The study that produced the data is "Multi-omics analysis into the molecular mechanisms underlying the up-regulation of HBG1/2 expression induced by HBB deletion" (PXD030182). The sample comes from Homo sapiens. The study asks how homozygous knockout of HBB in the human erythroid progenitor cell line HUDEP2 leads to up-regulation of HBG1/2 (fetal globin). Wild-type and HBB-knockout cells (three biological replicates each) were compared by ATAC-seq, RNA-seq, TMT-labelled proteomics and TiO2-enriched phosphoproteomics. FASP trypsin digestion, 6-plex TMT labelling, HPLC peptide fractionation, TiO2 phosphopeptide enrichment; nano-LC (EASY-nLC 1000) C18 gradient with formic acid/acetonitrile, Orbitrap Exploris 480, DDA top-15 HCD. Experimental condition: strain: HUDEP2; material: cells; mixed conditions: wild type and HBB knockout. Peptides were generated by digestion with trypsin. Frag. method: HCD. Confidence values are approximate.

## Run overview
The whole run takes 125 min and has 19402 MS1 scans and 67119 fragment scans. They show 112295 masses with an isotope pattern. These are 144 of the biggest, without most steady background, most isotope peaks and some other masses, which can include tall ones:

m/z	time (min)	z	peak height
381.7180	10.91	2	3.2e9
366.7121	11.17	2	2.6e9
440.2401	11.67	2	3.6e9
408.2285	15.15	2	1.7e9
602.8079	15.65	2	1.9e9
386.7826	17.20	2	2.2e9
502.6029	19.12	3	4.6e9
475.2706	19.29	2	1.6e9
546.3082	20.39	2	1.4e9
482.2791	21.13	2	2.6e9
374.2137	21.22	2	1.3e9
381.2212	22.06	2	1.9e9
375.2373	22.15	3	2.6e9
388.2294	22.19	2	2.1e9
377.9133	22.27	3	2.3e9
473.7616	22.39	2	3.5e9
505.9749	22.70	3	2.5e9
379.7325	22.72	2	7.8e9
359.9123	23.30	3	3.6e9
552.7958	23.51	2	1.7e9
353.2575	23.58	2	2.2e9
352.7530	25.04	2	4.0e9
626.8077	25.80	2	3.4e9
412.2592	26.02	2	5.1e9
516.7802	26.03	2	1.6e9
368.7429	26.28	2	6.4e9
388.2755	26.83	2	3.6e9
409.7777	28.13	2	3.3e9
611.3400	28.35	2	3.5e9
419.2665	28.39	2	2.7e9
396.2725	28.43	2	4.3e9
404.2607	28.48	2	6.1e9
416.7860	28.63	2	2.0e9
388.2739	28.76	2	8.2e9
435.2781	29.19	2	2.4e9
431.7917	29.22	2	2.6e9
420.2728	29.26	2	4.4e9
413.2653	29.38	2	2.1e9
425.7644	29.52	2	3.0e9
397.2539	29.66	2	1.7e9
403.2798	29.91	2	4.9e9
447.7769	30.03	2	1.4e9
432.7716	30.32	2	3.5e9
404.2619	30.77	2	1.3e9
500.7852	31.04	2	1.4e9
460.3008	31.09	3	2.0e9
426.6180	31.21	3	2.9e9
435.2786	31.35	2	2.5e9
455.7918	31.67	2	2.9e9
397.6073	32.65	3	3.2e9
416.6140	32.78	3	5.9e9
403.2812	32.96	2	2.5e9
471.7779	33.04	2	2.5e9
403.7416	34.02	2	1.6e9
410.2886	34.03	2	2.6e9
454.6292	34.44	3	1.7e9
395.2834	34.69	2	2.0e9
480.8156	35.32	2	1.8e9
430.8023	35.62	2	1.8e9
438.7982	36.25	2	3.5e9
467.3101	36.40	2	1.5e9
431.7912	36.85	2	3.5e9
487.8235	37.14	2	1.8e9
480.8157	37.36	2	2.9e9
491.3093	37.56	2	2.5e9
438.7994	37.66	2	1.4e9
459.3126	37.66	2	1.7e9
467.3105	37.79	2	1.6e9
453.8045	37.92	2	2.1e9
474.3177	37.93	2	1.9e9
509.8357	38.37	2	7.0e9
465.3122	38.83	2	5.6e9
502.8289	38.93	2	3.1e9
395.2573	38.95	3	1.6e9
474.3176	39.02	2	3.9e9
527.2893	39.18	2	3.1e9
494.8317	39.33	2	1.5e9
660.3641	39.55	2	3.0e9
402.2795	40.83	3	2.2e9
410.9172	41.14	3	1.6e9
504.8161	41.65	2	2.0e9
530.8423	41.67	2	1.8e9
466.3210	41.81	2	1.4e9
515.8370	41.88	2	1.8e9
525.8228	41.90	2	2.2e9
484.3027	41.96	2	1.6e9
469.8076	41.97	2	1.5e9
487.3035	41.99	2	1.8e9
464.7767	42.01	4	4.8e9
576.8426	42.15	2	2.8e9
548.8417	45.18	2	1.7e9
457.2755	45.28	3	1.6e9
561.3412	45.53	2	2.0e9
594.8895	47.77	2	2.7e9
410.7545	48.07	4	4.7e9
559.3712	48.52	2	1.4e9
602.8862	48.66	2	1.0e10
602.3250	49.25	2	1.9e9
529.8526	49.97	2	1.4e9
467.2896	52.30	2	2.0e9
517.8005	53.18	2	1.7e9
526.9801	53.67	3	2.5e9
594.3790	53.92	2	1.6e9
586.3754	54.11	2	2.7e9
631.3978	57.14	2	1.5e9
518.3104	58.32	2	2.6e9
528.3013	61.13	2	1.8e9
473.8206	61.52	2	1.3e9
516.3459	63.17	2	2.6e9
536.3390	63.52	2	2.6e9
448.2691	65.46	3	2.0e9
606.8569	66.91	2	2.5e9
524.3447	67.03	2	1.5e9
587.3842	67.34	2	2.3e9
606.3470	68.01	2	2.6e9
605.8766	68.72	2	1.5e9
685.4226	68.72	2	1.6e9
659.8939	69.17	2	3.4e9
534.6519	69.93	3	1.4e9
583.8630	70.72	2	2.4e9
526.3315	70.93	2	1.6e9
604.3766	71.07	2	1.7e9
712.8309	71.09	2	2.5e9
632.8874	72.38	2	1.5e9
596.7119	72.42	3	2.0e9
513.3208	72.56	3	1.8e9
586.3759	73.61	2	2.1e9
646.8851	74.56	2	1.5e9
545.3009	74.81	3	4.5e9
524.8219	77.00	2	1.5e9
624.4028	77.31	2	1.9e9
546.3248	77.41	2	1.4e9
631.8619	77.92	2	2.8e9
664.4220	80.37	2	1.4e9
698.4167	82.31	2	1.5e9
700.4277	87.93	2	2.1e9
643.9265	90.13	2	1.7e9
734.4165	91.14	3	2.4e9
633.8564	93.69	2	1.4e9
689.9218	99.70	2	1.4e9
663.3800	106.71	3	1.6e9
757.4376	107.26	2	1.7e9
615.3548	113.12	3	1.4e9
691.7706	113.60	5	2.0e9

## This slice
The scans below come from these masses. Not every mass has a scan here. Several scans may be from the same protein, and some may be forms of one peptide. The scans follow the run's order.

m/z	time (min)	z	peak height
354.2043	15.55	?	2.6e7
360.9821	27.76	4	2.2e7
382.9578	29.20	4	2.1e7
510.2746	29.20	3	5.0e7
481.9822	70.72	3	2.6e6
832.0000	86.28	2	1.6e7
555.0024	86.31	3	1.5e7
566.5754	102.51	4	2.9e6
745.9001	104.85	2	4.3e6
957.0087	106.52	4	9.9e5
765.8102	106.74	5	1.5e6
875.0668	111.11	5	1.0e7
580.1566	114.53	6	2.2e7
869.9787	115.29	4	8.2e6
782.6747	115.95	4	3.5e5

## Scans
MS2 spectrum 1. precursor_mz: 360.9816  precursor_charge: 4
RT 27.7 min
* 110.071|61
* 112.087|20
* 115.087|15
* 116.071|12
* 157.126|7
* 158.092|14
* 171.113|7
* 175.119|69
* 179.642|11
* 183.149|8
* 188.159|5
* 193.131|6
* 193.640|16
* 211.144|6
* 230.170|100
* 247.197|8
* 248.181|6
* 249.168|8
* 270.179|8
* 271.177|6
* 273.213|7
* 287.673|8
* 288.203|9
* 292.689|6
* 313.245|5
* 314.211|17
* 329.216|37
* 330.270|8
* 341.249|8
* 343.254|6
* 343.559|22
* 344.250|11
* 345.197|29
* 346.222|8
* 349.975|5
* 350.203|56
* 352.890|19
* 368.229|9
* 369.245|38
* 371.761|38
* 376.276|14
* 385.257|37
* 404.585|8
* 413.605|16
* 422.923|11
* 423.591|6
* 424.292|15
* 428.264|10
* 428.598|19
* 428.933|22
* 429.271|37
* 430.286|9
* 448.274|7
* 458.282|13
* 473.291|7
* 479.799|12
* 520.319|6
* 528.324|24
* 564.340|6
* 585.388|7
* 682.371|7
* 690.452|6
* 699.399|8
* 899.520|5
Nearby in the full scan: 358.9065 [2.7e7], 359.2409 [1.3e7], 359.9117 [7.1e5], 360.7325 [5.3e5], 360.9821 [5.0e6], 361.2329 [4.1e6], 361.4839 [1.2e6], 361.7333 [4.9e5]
Matches:
1. [TMT6plex]-RPTDK[TMT6plex]PLR | 0.99
Source protein: Elongation factor 1-alpha 1 (EEF1A1, P68104) (or a close relative)
Assignments:
- 112.087: immonium R-NH3
- 158.092: y1-NH3
- 175.119: y1
- 193.131: y3 2+
- 193.640: b1 2+
- 230.170: whole tag
- 271.177: y2-NH3
- 288.203: y2
- 292.689: b3 2+
- 350.203: b4 2+
- 352.890: b5 3+
- 368.229: y3-NH3
- 371.761: y4 2+
- 385.257: y3
- 429.271: y5 2+
- 479.799: y6 2+
- 520.319: b5-NH3 2+
- 528.324: y7 2+
- 682.371: b4-NH3
- 699.399: b4

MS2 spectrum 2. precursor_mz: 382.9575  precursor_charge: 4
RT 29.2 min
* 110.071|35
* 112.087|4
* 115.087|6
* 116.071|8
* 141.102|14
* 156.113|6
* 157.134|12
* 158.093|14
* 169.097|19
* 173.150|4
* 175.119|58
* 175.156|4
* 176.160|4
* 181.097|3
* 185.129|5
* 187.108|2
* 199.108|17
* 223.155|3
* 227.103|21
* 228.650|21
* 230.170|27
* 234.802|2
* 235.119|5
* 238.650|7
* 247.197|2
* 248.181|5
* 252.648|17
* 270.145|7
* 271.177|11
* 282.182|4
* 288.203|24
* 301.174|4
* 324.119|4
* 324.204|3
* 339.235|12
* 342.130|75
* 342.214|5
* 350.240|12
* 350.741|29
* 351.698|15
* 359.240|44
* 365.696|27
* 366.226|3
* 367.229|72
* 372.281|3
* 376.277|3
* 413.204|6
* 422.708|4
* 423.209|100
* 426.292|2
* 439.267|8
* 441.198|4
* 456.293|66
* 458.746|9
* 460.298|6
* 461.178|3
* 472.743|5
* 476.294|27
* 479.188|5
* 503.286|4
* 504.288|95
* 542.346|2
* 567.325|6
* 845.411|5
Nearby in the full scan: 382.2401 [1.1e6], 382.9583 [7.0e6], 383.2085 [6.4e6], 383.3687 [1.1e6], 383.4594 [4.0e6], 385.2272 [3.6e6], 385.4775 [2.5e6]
Matches:
1. [TMT6plex]-HHPEDVEPALR | 0.99
Source protein: Aldo-keto reductase family 1 member A1 (AKR1A1, P14550)
Assignments:
- 110.071: immonium H
- 112.087: immonium R-NH3
- 141.102: internal PA-CO
- 157.134: internal AL-CO
- 158.093: y1-NH3
- 169.097: internal PA
- 175.119: y1
- 185.129: internal AL
- 199.108: internal PE-CO
- 227.103: internal PE
- 228.650: y4 2+
- 230.170: whole tag
- 235.119: internal HP
- 252.648: b2 2+
- 271.177: y2-NH3
- 282.182: internal PAL
- 288.203: y2
- 301.174: b3 2+
- 324.119: internal PED-H2O
- 339.235: a1
- 342.130: internal PED
- 342.214: y3-NH3
- 359.240: y3
- 365.696: b4 2+
- 367.229: b1
- 423.209: b5 2+
- 439.267: y4-NH3
- 441.198: internal PEDV
- 456.293: y4
- 472.743: b6 2+
- 476.294: a2
- 479.188: internal HPED
- 504.288: b2
- 567.325: y5-H2O
- 845.411: b5

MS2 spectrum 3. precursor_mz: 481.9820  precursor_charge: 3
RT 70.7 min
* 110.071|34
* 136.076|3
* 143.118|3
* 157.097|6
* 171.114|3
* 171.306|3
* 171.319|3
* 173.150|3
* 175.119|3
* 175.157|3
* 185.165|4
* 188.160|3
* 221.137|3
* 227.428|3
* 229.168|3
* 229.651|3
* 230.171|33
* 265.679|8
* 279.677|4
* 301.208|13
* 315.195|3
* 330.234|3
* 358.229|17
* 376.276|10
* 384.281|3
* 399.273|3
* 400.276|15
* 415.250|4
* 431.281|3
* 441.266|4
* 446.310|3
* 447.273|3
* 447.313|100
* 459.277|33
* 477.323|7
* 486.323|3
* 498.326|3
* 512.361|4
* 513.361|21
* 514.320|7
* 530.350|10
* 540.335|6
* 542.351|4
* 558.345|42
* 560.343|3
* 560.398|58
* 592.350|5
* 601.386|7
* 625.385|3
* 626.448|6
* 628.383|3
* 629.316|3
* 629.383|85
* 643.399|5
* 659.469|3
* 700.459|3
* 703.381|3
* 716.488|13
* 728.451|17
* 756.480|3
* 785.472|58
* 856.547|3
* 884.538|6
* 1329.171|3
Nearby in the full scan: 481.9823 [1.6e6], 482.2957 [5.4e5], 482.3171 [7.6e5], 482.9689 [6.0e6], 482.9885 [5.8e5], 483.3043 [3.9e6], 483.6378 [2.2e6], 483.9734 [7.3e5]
Matches:
1. [TMT6plex]-QTVAVGVIK[TMT6plex]A | 0.99
Source protein: Elongation factor 1-alpha 1 (EEF1A1, P68104) (or a close relative)
Assignments:
- 143.118: internal VA-CO
- 157.097: internal VG
- 171.114: internal VA
- 230.171: whole tag
- 330.234: y4 2+
- 358.229: b1
- 431.281: a2
- 441.266: b2-H2O
- 447.313: y2
- 459.277: b2
- 530.350: a3
- 540.335: b3-H2O
- 558.345: b3
- 560.398: y3
- 601.386: a4
- 629.383: b4
- 659.469: y4
- 700.459: a5
- 716.488: y5
- 728.451: b5
- 785.472: b6
- 856.547: a7
- 884.538: b7

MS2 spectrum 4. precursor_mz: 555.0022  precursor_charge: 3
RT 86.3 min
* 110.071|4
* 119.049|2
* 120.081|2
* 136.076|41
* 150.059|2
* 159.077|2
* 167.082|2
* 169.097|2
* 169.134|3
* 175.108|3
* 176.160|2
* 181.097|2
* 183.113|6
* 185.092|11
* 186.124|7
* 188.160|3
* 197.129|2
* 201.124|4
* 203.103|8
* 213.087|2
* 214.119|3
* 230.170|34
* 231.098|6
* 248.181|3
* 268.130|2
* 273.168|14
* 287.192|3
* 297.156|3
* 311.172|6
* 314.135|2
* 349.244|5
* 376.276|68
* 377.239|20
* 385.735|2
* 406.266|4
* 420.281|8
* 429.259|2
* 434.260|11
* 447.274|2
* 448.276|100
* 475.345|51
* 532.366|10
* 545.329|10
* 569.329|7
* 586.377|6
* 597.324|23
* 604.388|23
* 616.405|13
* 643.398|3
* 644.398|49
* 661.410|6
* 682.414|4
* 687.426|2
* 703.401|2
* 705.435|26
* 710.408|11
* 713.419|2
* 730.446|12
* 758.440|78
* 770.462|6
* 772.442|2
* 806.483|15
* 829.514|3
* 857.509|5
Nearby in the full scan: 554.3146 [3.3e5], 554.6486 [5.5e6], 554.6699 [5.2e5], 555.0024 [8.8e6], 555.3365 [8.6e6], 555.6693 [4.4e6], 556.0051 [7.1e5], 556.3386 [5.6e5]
Matches:
1. [TMT6plex]-FAPVNVTTEVK[TMT6plex] | 0.99
Source protein: Elongation factor 1-alpha 1 (EEF1A1, P68104) (or a close relative)
Assignments:
- 120.081: immonium F
- 169.097: internal AP
- 169.134: internal PV-CO
- 175.108: internal TT-CO
- 183.113: internal VT-H2O
- 185.092: internal TT-H2O
- 186.124: internal VN-CO
- 197.129: internal PV
- 201.124: internal VT
- 203.103: internal TT
- 213.087: internal TE-H2O
- 214.119: internal VN
- 230.170: whole tag
- 231.098: internal TE
- 311.172: internal PVN
- 349.244: a1
- 376.276: y1
- 377.239: b1
- 420.281: a2
- 448.276: b2
- 475.345: y2
- 545.329: b3
- 586.377: y3-H2O
- 604.388: y3
- 616.405: a4
- 644.398: b4
- 687.426: y4-H2O
- 705.435: y4
- 730.446: a5
- 758.440: b5
- 806.483: y5
- 829.514: a6
- 857.509: b6

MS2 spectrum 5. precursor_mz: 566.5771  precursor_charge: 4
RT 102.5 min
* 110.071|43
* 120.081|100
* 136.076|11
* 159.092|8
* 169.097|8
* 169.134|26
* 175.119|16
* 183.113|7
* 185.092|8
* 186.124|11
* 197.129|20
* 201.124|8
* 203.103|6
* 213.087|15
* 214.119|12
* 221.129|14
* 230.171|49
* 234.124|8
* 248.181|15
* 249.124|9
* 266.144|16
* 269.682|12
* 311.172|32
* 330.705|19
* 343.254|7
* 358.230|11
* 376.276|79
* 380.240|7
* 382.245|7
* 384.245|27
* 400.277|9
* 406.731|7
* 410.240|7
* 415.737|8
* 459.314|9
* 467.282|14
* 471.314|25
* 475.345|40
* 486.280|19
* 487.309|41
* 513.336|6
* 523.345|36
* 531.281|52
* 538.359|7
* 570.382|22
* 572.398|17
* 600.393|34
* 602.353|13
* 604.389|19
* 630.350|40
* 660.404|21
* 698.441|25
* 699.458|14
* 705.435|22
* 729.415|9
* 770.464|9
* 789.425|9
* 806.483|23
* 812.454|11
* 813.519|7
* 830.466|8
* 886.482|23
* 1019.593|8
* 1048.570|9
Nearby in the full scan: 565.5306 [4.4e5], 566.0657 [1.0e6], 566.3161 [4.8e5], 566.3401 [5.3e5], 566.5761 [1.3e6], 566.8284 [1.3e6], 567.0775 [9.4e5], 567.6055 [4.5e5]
Relative to scan 4, the neutral mass is about 600.29 Da heavier. Recurring here: scan 4's y1, y2, y3, y4 and y5. Moved by the same mass: scan 4's b2 to 1048.570 (b8 here).
Matches:
1. [TMT6plex]-PGM[Oxidation]VVTFAPVNVTTEVK[TMT6plex] | 0.98
Source protein: Elongation factor 1-alpha 1 (EEF1A1, P68104) (or a close relative)
Assignments:
- 120.081: immonium F
- 230.171: whole tag
- 311.172: internal PVN
- 376.276: y1
- 384.245: b2
- 410.240: internal PVNV
- 467.282: b3-CH4SO
- 475.345: y2
- 531.281: b3
- 602.353: a4
- 604.389: y3
- 630.350: b4
- 705.435: y4
- 729.415: b5
- 806.483: y5
- 812.454: b6-H2O
- 830.466: b6
- 1019.593: y7
- 1048.570: b8

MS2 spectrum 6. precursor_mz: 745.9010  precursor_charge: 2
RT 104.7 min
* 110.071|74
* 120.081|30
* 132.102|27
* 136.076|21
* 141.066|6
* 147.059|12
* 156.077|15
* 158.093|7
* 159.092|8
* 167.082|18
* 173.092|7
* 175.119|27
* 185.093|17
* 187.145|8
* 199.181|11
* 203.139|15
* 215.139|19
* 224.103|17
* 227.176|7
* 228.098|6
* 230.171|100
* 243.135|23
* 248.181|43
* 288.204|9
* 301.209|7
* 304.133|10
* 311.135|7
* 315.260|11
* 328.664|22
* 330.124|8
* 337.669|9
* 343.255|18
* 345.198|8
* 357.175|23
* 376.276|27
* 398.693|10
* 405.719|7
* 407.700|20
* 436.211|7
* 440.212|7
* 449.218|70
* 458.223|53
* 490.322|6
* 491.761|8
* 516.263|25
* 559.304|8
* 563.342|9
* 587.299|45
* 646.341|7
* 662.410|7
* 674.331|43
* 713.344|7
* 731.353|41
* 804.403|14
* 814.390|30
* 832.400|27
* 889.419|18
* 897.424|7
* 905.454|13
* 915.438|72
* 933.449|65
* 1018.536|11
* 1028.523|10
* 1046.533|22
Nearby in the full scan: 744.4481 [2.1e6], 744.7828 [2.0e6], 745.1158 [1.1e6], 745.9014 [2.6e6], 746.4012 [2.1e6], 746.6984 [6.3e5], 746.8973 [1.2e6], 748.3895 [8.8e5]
Matches:
1. [TMT6plex]-DGNASGTTLLEAL | 0.99
Source protein: Elongation factor 1-alpha 1 (EEF1A1, P68104) (or a close relative)
Assignments:
- 132.102: y1
- 203.139: y2
- 230.171: whole tag
- 345.198: b1
- 516.263: b3
- 559.304: a4
- 587.299: b4
- 646.341: a5
- 674.331: b5
- 713.344: b6-H2O
- 731.353: b6
- 804.403: a7
- 814.390: b7-H2O
- 832.400: b7
- 905.454: a8
- 915.438: b8-H2O
- 933.449: b8
- 1018.536: a9
- 1028.523: b9-H2O
- 1046.533: b9

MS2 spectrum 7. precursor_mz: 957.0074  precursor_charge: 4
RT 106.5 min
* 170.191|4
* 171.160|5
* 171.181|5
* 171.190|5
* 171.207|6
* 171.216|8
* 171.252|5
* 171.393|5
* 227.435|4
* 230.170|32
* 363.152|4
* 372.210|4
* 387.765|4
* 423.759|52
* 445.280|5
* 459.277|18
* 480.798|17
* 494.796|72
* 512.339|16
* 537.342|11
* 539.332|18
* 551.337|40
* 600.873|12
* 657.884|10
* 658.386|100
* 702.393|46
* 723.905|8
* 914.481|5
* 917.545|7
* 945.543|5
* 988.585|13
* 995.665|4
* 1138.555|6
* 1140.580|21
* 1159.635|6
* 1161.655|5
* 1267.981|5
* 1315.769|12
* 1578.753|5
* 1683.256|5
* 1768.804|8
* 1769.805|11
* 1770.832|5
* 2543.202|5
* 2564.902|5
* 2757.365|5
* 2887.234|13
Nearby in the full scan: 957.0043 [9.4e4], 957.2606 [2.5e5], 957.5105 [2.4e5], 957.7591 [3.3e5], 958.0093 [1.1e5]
Matches:
1. [+229.1629]-K[+229.1629]SGDAAIVDMVPGK[+229.1629]PMC[+71.0371]VESFSDYPPLGR | 0.90
Source protein: Elongation factor 1-alpha 1 (EEF1A1, P68104) (or a close relative)
Assignments:
- 230.170: whole tag
- 423.759: b4 2+
- 459.277: b5 2+
- 494.796: b6 2+
- 512.339: internal PGK[+229.1629]
- 539.332: y5
- 551.337: b7 2+
- 600.873: b8 2+
- 658.386: b9 2+
- 702.393: y6
- 723.905: b10 2+
- 914.481: internal PGK[+229.1629]PMC[+71.0371]
- 917.545: b5
- 988.585: b6
- 1138.555: y10
- 1140.580: y18 2+
- 1315.769: b9
- 1768.804: y15
- 1769.805: y15 13C

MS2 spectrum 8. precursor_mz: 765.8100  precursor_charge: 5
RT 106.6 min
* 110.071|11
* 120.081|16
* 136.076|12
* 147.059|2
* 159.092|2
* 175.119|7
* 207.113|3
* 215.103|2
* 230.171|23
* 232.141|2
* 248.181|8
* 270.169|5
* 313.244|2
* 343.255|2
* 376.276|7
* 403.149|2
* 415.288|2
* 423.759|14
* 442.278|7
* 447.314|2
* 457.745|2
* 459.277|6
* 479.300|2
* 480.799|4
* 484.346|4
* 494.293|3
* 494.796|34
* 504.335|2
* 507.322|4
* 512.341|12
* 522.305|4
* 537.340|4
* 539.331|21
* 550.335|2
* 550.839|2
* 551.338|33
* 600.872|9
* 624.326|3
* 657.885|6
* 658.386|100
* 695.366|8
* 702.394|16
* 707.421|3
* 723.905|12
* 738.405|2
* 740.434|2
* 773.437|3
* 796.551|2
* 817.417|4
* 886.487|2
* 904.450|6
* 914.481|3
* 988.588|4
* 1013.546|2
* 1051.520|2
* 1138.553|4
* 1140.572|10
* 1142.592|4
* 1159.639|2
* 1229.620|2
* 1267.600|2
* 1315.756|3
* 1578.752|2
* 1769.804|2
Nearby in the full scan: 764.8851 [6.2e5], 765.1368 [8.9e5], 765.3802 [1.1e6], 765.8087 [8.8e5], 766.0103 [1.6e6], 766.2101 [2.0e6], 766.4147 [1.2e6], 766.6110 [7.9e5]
The same neutral mass as scan 7, in a different charge state and at about the same time. The peaks in common include that scan's b8 2+, b9, b9 2+, b10 2+, y5, y6, y10 and y18 2+.
Matches:
1. [+229.1629]-K[+229.1629]SGDAAIVDMVPGK[+229.1629]PMC[+71.0371]VESFSDYPPLGR | 0.90
Source protein: Elongation factor 1-alpha 1 (EEF1A1, P68104) (or a close relative)
Assignments:
- 120.081: immonium F
- 136.076: immonium Y
- 175.119: y1
- 215.103: internal VD
- 230.171: whole tag
- 232.141: y2
- 270.169: y5 2+
- 403.149: internal PMC[+71.0371]
- 415.288: internal GK[+229.1629]
- 423.759: b4 2+
- 442.278: y4
- 459.277: b5 2+
- 494.796: b6 2+
- 512.341: internal PGK[+229.1629]
- 522.305: y5-NH3
- 539.331: y5
- 551.338: b7 2+
- 600.872: b8 2+
- 658.386: b9 2+
- 702.394: y6
- 723.905: b10 2+
- 740.434: internal PGK[+229.1629]PM
- 773.437: b11 2+
- 817.417: y7
- 904.450: y8
- 914.481: internal PGK[+229.1629]PMC[+71.0371]
- 988.588: b6
- 1051.520: y9
- 1138.553: y10
- 1140.572: y18 2+
- 1267.600: y11
- 1315.756: b9

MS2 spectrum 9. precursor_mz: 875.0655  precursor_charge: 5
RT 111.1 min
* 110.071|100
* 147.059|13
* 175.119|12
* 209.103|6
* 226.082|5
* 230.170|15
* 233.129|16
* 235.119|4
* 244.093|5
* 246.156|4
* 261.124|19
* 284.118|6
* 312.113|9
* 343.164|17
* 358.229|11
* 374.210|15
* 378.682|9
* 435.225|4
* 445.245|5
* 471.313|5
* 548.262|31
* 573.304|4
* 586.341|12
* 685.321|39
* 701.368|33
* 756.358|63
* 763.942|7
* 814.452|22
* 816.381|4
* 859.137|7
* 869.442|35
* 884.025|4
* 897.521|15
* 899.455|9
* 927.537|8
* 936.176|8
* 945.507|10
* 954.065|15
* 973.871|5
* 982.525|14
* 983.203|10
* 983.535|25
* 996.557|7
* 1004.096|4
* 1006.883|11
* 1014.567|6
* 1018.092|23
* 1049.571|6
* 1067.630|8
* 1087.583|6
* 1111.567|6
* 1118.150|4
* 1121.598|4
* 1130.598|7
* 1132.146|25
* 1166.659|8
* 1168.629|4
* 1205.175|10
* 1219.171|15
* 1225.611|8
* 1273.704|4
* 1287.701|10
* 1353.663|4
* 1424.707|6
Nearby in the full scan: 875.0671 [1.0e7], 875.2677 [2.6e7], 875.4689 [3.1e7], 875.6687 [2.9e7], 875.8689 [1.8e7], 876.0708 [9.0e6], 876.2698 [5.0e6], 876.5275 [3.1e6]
Matches:
1. [+229.1629]-QIDDILSVASVRPAVLQVEC[+71.0371]HPYLAQNELIAHC[+71.0371]QAR | 0.90
Source protein: Aldo-keto reductase family 1 member A1 (AKR1A1, P14550)
Assignments:
- 110.071: immonium H
- 175.119: y1
- 209.103: internal AH
- 226.082: internal NE-H2O
- 230.170: whole tag
- 233.129: internal PY-CO
- 235.119: internal HP
- 244.093: internal NE
- 246.156: y2
- 261.124: internal PY
- 284.118: internal C[+71.0371]H-CO
- 312.113: internal C[+71.0371]H
- 343.164: y5 2+
- 358.229: b1
- 374.210: internal PYL
- 378.682: y6 2+
- 435.225: y7 2+
- 445.245: internal PYLA
- 471.313: b2
- 548.262: y4
- 573.304: internal PYLAQ
- 586.341: b3
- 685.321: y5
- 701.368: b4
- 756.358: y6
- 763.942: b12 2+
- 814.452: b5
- 869.442: y7
- 897.521: b15 2+
- 899.455: y15 2+
- 927.537: b6
- 945.507: b23 3+
- 954.065: b16 2+
- 982.525: y8
- 983.203: b24 3+
- 983.535: b24 3+ 13C
- 996.557: b7-H2O
- 1006.883: b25 3+
- 1014.567: b7
- 1018.092: b17 2+
- 1049.571: b26 3+
- 1067.630: b18 2+
- 1087.583: b27 3+
- 1111.567: y9
- 1130.598: b28 3+
- 1132.146: b19 2+
- 1166.659: b9-H2O
- 1219.171: b20 2+
- 1225.611: y10
- 1287.701: b21 2+
- 1353.663: y11
- 1424.707: y12

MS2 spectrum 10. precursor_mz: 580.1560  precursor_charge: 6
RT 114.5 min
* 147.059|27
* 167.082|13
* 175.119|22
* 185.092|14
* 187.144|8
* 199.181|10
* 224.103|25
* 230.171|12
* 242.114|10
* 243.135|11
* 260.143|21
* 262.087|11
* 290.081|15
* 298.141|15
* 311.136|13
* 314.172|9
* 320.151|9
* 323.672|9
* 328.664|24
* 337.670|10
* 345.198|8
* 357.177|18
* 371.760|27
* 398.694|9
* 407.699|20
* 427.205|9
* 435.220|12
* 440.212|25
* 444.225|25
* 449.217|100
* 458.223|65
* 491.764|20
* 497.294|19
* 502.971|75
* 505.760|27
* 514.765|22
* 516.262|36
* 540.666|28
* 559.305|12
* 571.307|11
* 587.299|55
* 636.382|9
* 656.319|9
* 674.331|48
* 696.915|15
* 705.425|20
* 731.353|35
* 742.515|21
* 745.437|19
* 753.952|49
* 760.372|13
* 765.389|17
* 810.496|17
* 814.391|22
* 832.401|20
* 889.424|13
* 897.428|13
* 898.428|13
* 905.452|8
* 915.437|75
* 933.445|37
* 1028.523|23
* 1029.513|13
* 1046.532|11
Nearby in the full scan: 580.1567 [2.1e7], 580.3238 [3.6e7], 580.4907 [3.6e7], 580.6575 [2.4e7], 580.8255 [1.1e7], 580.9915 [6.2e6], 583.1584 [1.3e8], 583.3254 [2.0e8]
Matches: unidentified

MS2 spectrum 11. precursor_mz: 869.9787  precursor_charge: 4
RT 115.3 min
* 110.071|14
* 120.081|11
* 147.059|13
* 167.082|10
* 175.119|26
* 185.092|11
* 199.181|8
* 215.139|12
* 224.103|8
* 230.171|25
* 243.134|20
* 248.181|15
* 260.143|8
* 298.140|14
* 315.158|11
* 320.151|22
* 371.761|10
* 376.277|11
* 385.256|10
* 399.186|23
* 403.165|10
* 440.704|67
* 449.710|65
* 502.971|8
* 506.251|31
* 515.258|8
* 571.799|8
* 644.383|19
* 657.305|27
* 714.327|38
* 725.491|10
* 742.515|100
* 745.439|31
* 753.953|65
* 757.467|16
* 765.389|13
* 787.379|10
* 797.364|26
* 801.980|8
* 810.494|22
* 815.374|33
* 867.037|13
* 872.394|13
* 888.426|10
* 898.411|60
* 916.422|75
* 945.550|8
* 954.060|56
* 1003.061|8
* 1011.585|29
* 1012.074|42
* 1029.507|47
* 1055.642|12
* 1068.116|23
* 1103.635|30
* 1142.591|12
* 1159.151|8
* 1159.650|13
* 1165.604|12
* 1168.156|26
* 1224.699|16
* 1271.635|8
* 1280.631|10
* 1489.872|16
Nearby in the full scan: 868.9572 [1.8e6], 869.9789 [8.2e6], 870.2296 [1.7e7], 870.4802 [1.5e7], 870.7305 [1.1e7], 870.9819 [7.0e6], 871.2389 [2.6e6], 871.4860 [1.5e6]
Matches:
1. [+229.1629]-DGN[-17.0265]ASGTTLLEALDC[+71.0371]ILPPTRPTDK[+229.1629]PLR | 0.35
2. none of these | 0.65
Source protein: Elongation factor 1-alpha 1 (EEF1A1, P68104) (or a close relative), if the peptide is right
Assignments:
- 175.119: y1
- 215.139: internal TL
- 230.171: whole tag
- 243.134: internal LE
- 371.761: y4 2+
- 385.256: y3
- 403.165: internal LDC[+71.0371]
- 502.971: y11 3+
- 657.305: b5
- 714.327: b6
- 725.491: y4-NH3
- 742.515: y4
- 745.439: y11-NH3 2+
- 753.953: y11 2+
- 787.379: a7
- 797.364: b7-H2O
- 801.980: y12-NH3 2+
- 810.494: y12 2+
- 815.374: b7
- 867.037: y13 2+
- 888.426: a8
- 898.411: b8-H2O
- 916.422: b8
- 945.550: y14-NH3 2+
- 954.060: y14 2+
- 1003.061: y15-NH3 2+
- 1029.507: b9
- 1055.642: y7
- 1068.116: y16 2+
- 1103.635: y17 2+
- 1142.591: b10
- 1159.151: y18-H2O 2+
- 1159.650: y18-NH3 2+
- 1168.156: y18 2+
- 1224.699: y19 2+
- 1271.635: b11
- 1489.872: y11-NH3

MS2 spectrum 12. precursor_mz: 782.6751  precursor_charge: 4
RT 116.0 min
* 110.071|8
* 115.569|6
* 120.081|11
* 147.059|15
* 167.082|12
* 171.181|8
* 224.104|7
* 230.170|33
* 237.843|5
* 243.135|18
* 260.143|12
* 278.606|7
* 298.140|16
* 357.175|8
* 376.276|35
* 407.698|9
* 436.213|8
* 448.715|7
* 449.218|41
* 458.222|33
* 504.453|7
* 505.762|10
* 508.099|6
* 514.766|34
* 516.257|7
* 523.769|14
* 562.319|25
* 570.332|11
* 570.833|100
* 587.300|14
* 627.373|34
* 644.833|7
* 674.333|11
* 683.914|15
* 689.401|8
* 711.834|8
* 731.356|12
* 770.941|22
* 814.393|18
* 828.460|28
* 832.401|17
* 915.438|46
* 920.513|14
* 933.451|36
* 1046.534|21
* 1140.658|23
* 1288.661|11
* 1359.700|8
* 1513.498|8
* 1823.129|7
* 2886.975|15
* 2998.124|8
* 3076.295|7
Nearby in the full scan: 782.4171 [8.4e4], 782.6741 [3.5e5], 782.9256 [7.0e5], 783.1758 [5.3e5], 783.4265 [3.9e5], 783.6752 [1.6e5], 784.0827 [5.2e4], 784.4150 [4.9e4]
Compared with scan 6, this peptide measures about 1636.88 Da heavier. Recurring here: scan 6's b4, b5, b6, b7, b8 and b9.
Matches:
1. [+229.1629]-DGNASGTTLLEALDC[+71.0371]ILPPTRPTDK[+229.1629] | 0.90
Source protein: Elongation factor 1-alpha 1 (EEF1A1, P68104) (or a close relative)
Assignments:
- 230.170: whole tag
- 243.135: internal LE
- 376.276: y1
- 562.319: y8-NH3 2+
- 570.833: y8 2+
- 587.300: b4
- 627.373: y9 2+
- 674.333: b5
- 683.914: y10 2+
- 689.401: y4
- 731.356: b6
- 770.941: y11 2+
- 814.393: b7-H2O
- 828.460: y12 2+
- 832.401: b7
- 915.438: b8-H2O
- 920.513: y14 2+
- 933.451: b8
- 1046.534: b9
- 1140.658: y8
- 1288.661: b11
- 1359.700: b12

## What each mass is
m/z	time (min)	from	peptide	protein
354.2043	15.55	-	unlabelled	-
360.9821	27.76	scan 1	[TMT6plex]-RPTDK[TMT6plex]PLR	EEF1A1 (or a close relative)
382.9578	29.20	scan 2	[TMT6plex]-HHPEDVEPALR	AKR1A1
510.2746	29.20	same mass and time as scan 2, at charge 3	[TMT6plex]-HHPEDVEPALR	AKR1A1
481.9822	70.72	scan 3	[TMT6plex]-QTVAVGVIK[TMT6plex]A	EEF1A1 (or a close relative)
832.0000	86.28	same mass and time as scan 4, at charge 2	[TMT6plex]-FAPVNVTTEVK[TMT6plex]	EEF1A1 (or a close relative)
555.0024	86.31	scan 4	[TMT6plex]-FAPVNVTTEVK[TMT6plex]	EEF1A1 (or a close relative)
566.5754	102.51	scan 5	[TMT6plex]-PGM[Oxidation]VVTFAPVNVTTEVK[TMT6plex]	EEF1A1 (or a close relative)
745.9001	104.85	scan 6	[TMT6plex]-DGNASGTTLLEAL	EEF1A1 (or a close relative)
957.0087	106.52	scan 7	[+229.1629]-K[+229.1629]SGDAAIVDMVPGK[+229.1629]PMC[+71.0371]VESFSDYPPLGR	EEF1A1 (or a close relative)
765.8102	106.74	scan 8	[+229.1629]-K[+229.1629]SGDAAIVDMVPGK[+229.1629]PMC[+71.0371]VESFSDYPPLGR	EEF1A1 (or a close relative)
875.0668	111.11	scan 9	[+229.1629]-QIDDILSVASVRPAVLQVEC[+71.0371]HPYLAQNELIAHC[+71.0371]QAR	AKR1A1
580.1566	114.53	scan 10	unlabelled	-
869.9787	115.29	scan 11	[+229.1629]-DGN[-17.0265]ASGTTLLEALDC[+71.0371]ILPPTRPTDK[+229.1629]PLR (only a guess)	EEF1A1 (or a close relative), if the peptide is right
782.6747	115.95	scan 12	[+229.1629]-DGNASGTTLLEALDC[+71.0371]ILPPTRPTDK[+229.1629]	EEF1A1 (or a close relative)

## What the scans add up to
- Scans 1, 3, 4, 5, 6, 7, 8 and 12: 7 peptides of Elongation factor 1-alpha 1 (EEF1A1, P68104). These scans cover residues 220-247, 274-290, 395-423 and 431-440 of its 462 residues. Each could also come from a close relative. Scan 11 may belong here too.
- Scans 2 and 9: 2 peptides of Aldo-keto reductase family 1 member A1 (AKR1A1, P14550). These scans cover residues 86-96 and 168-203 of its 325 residues.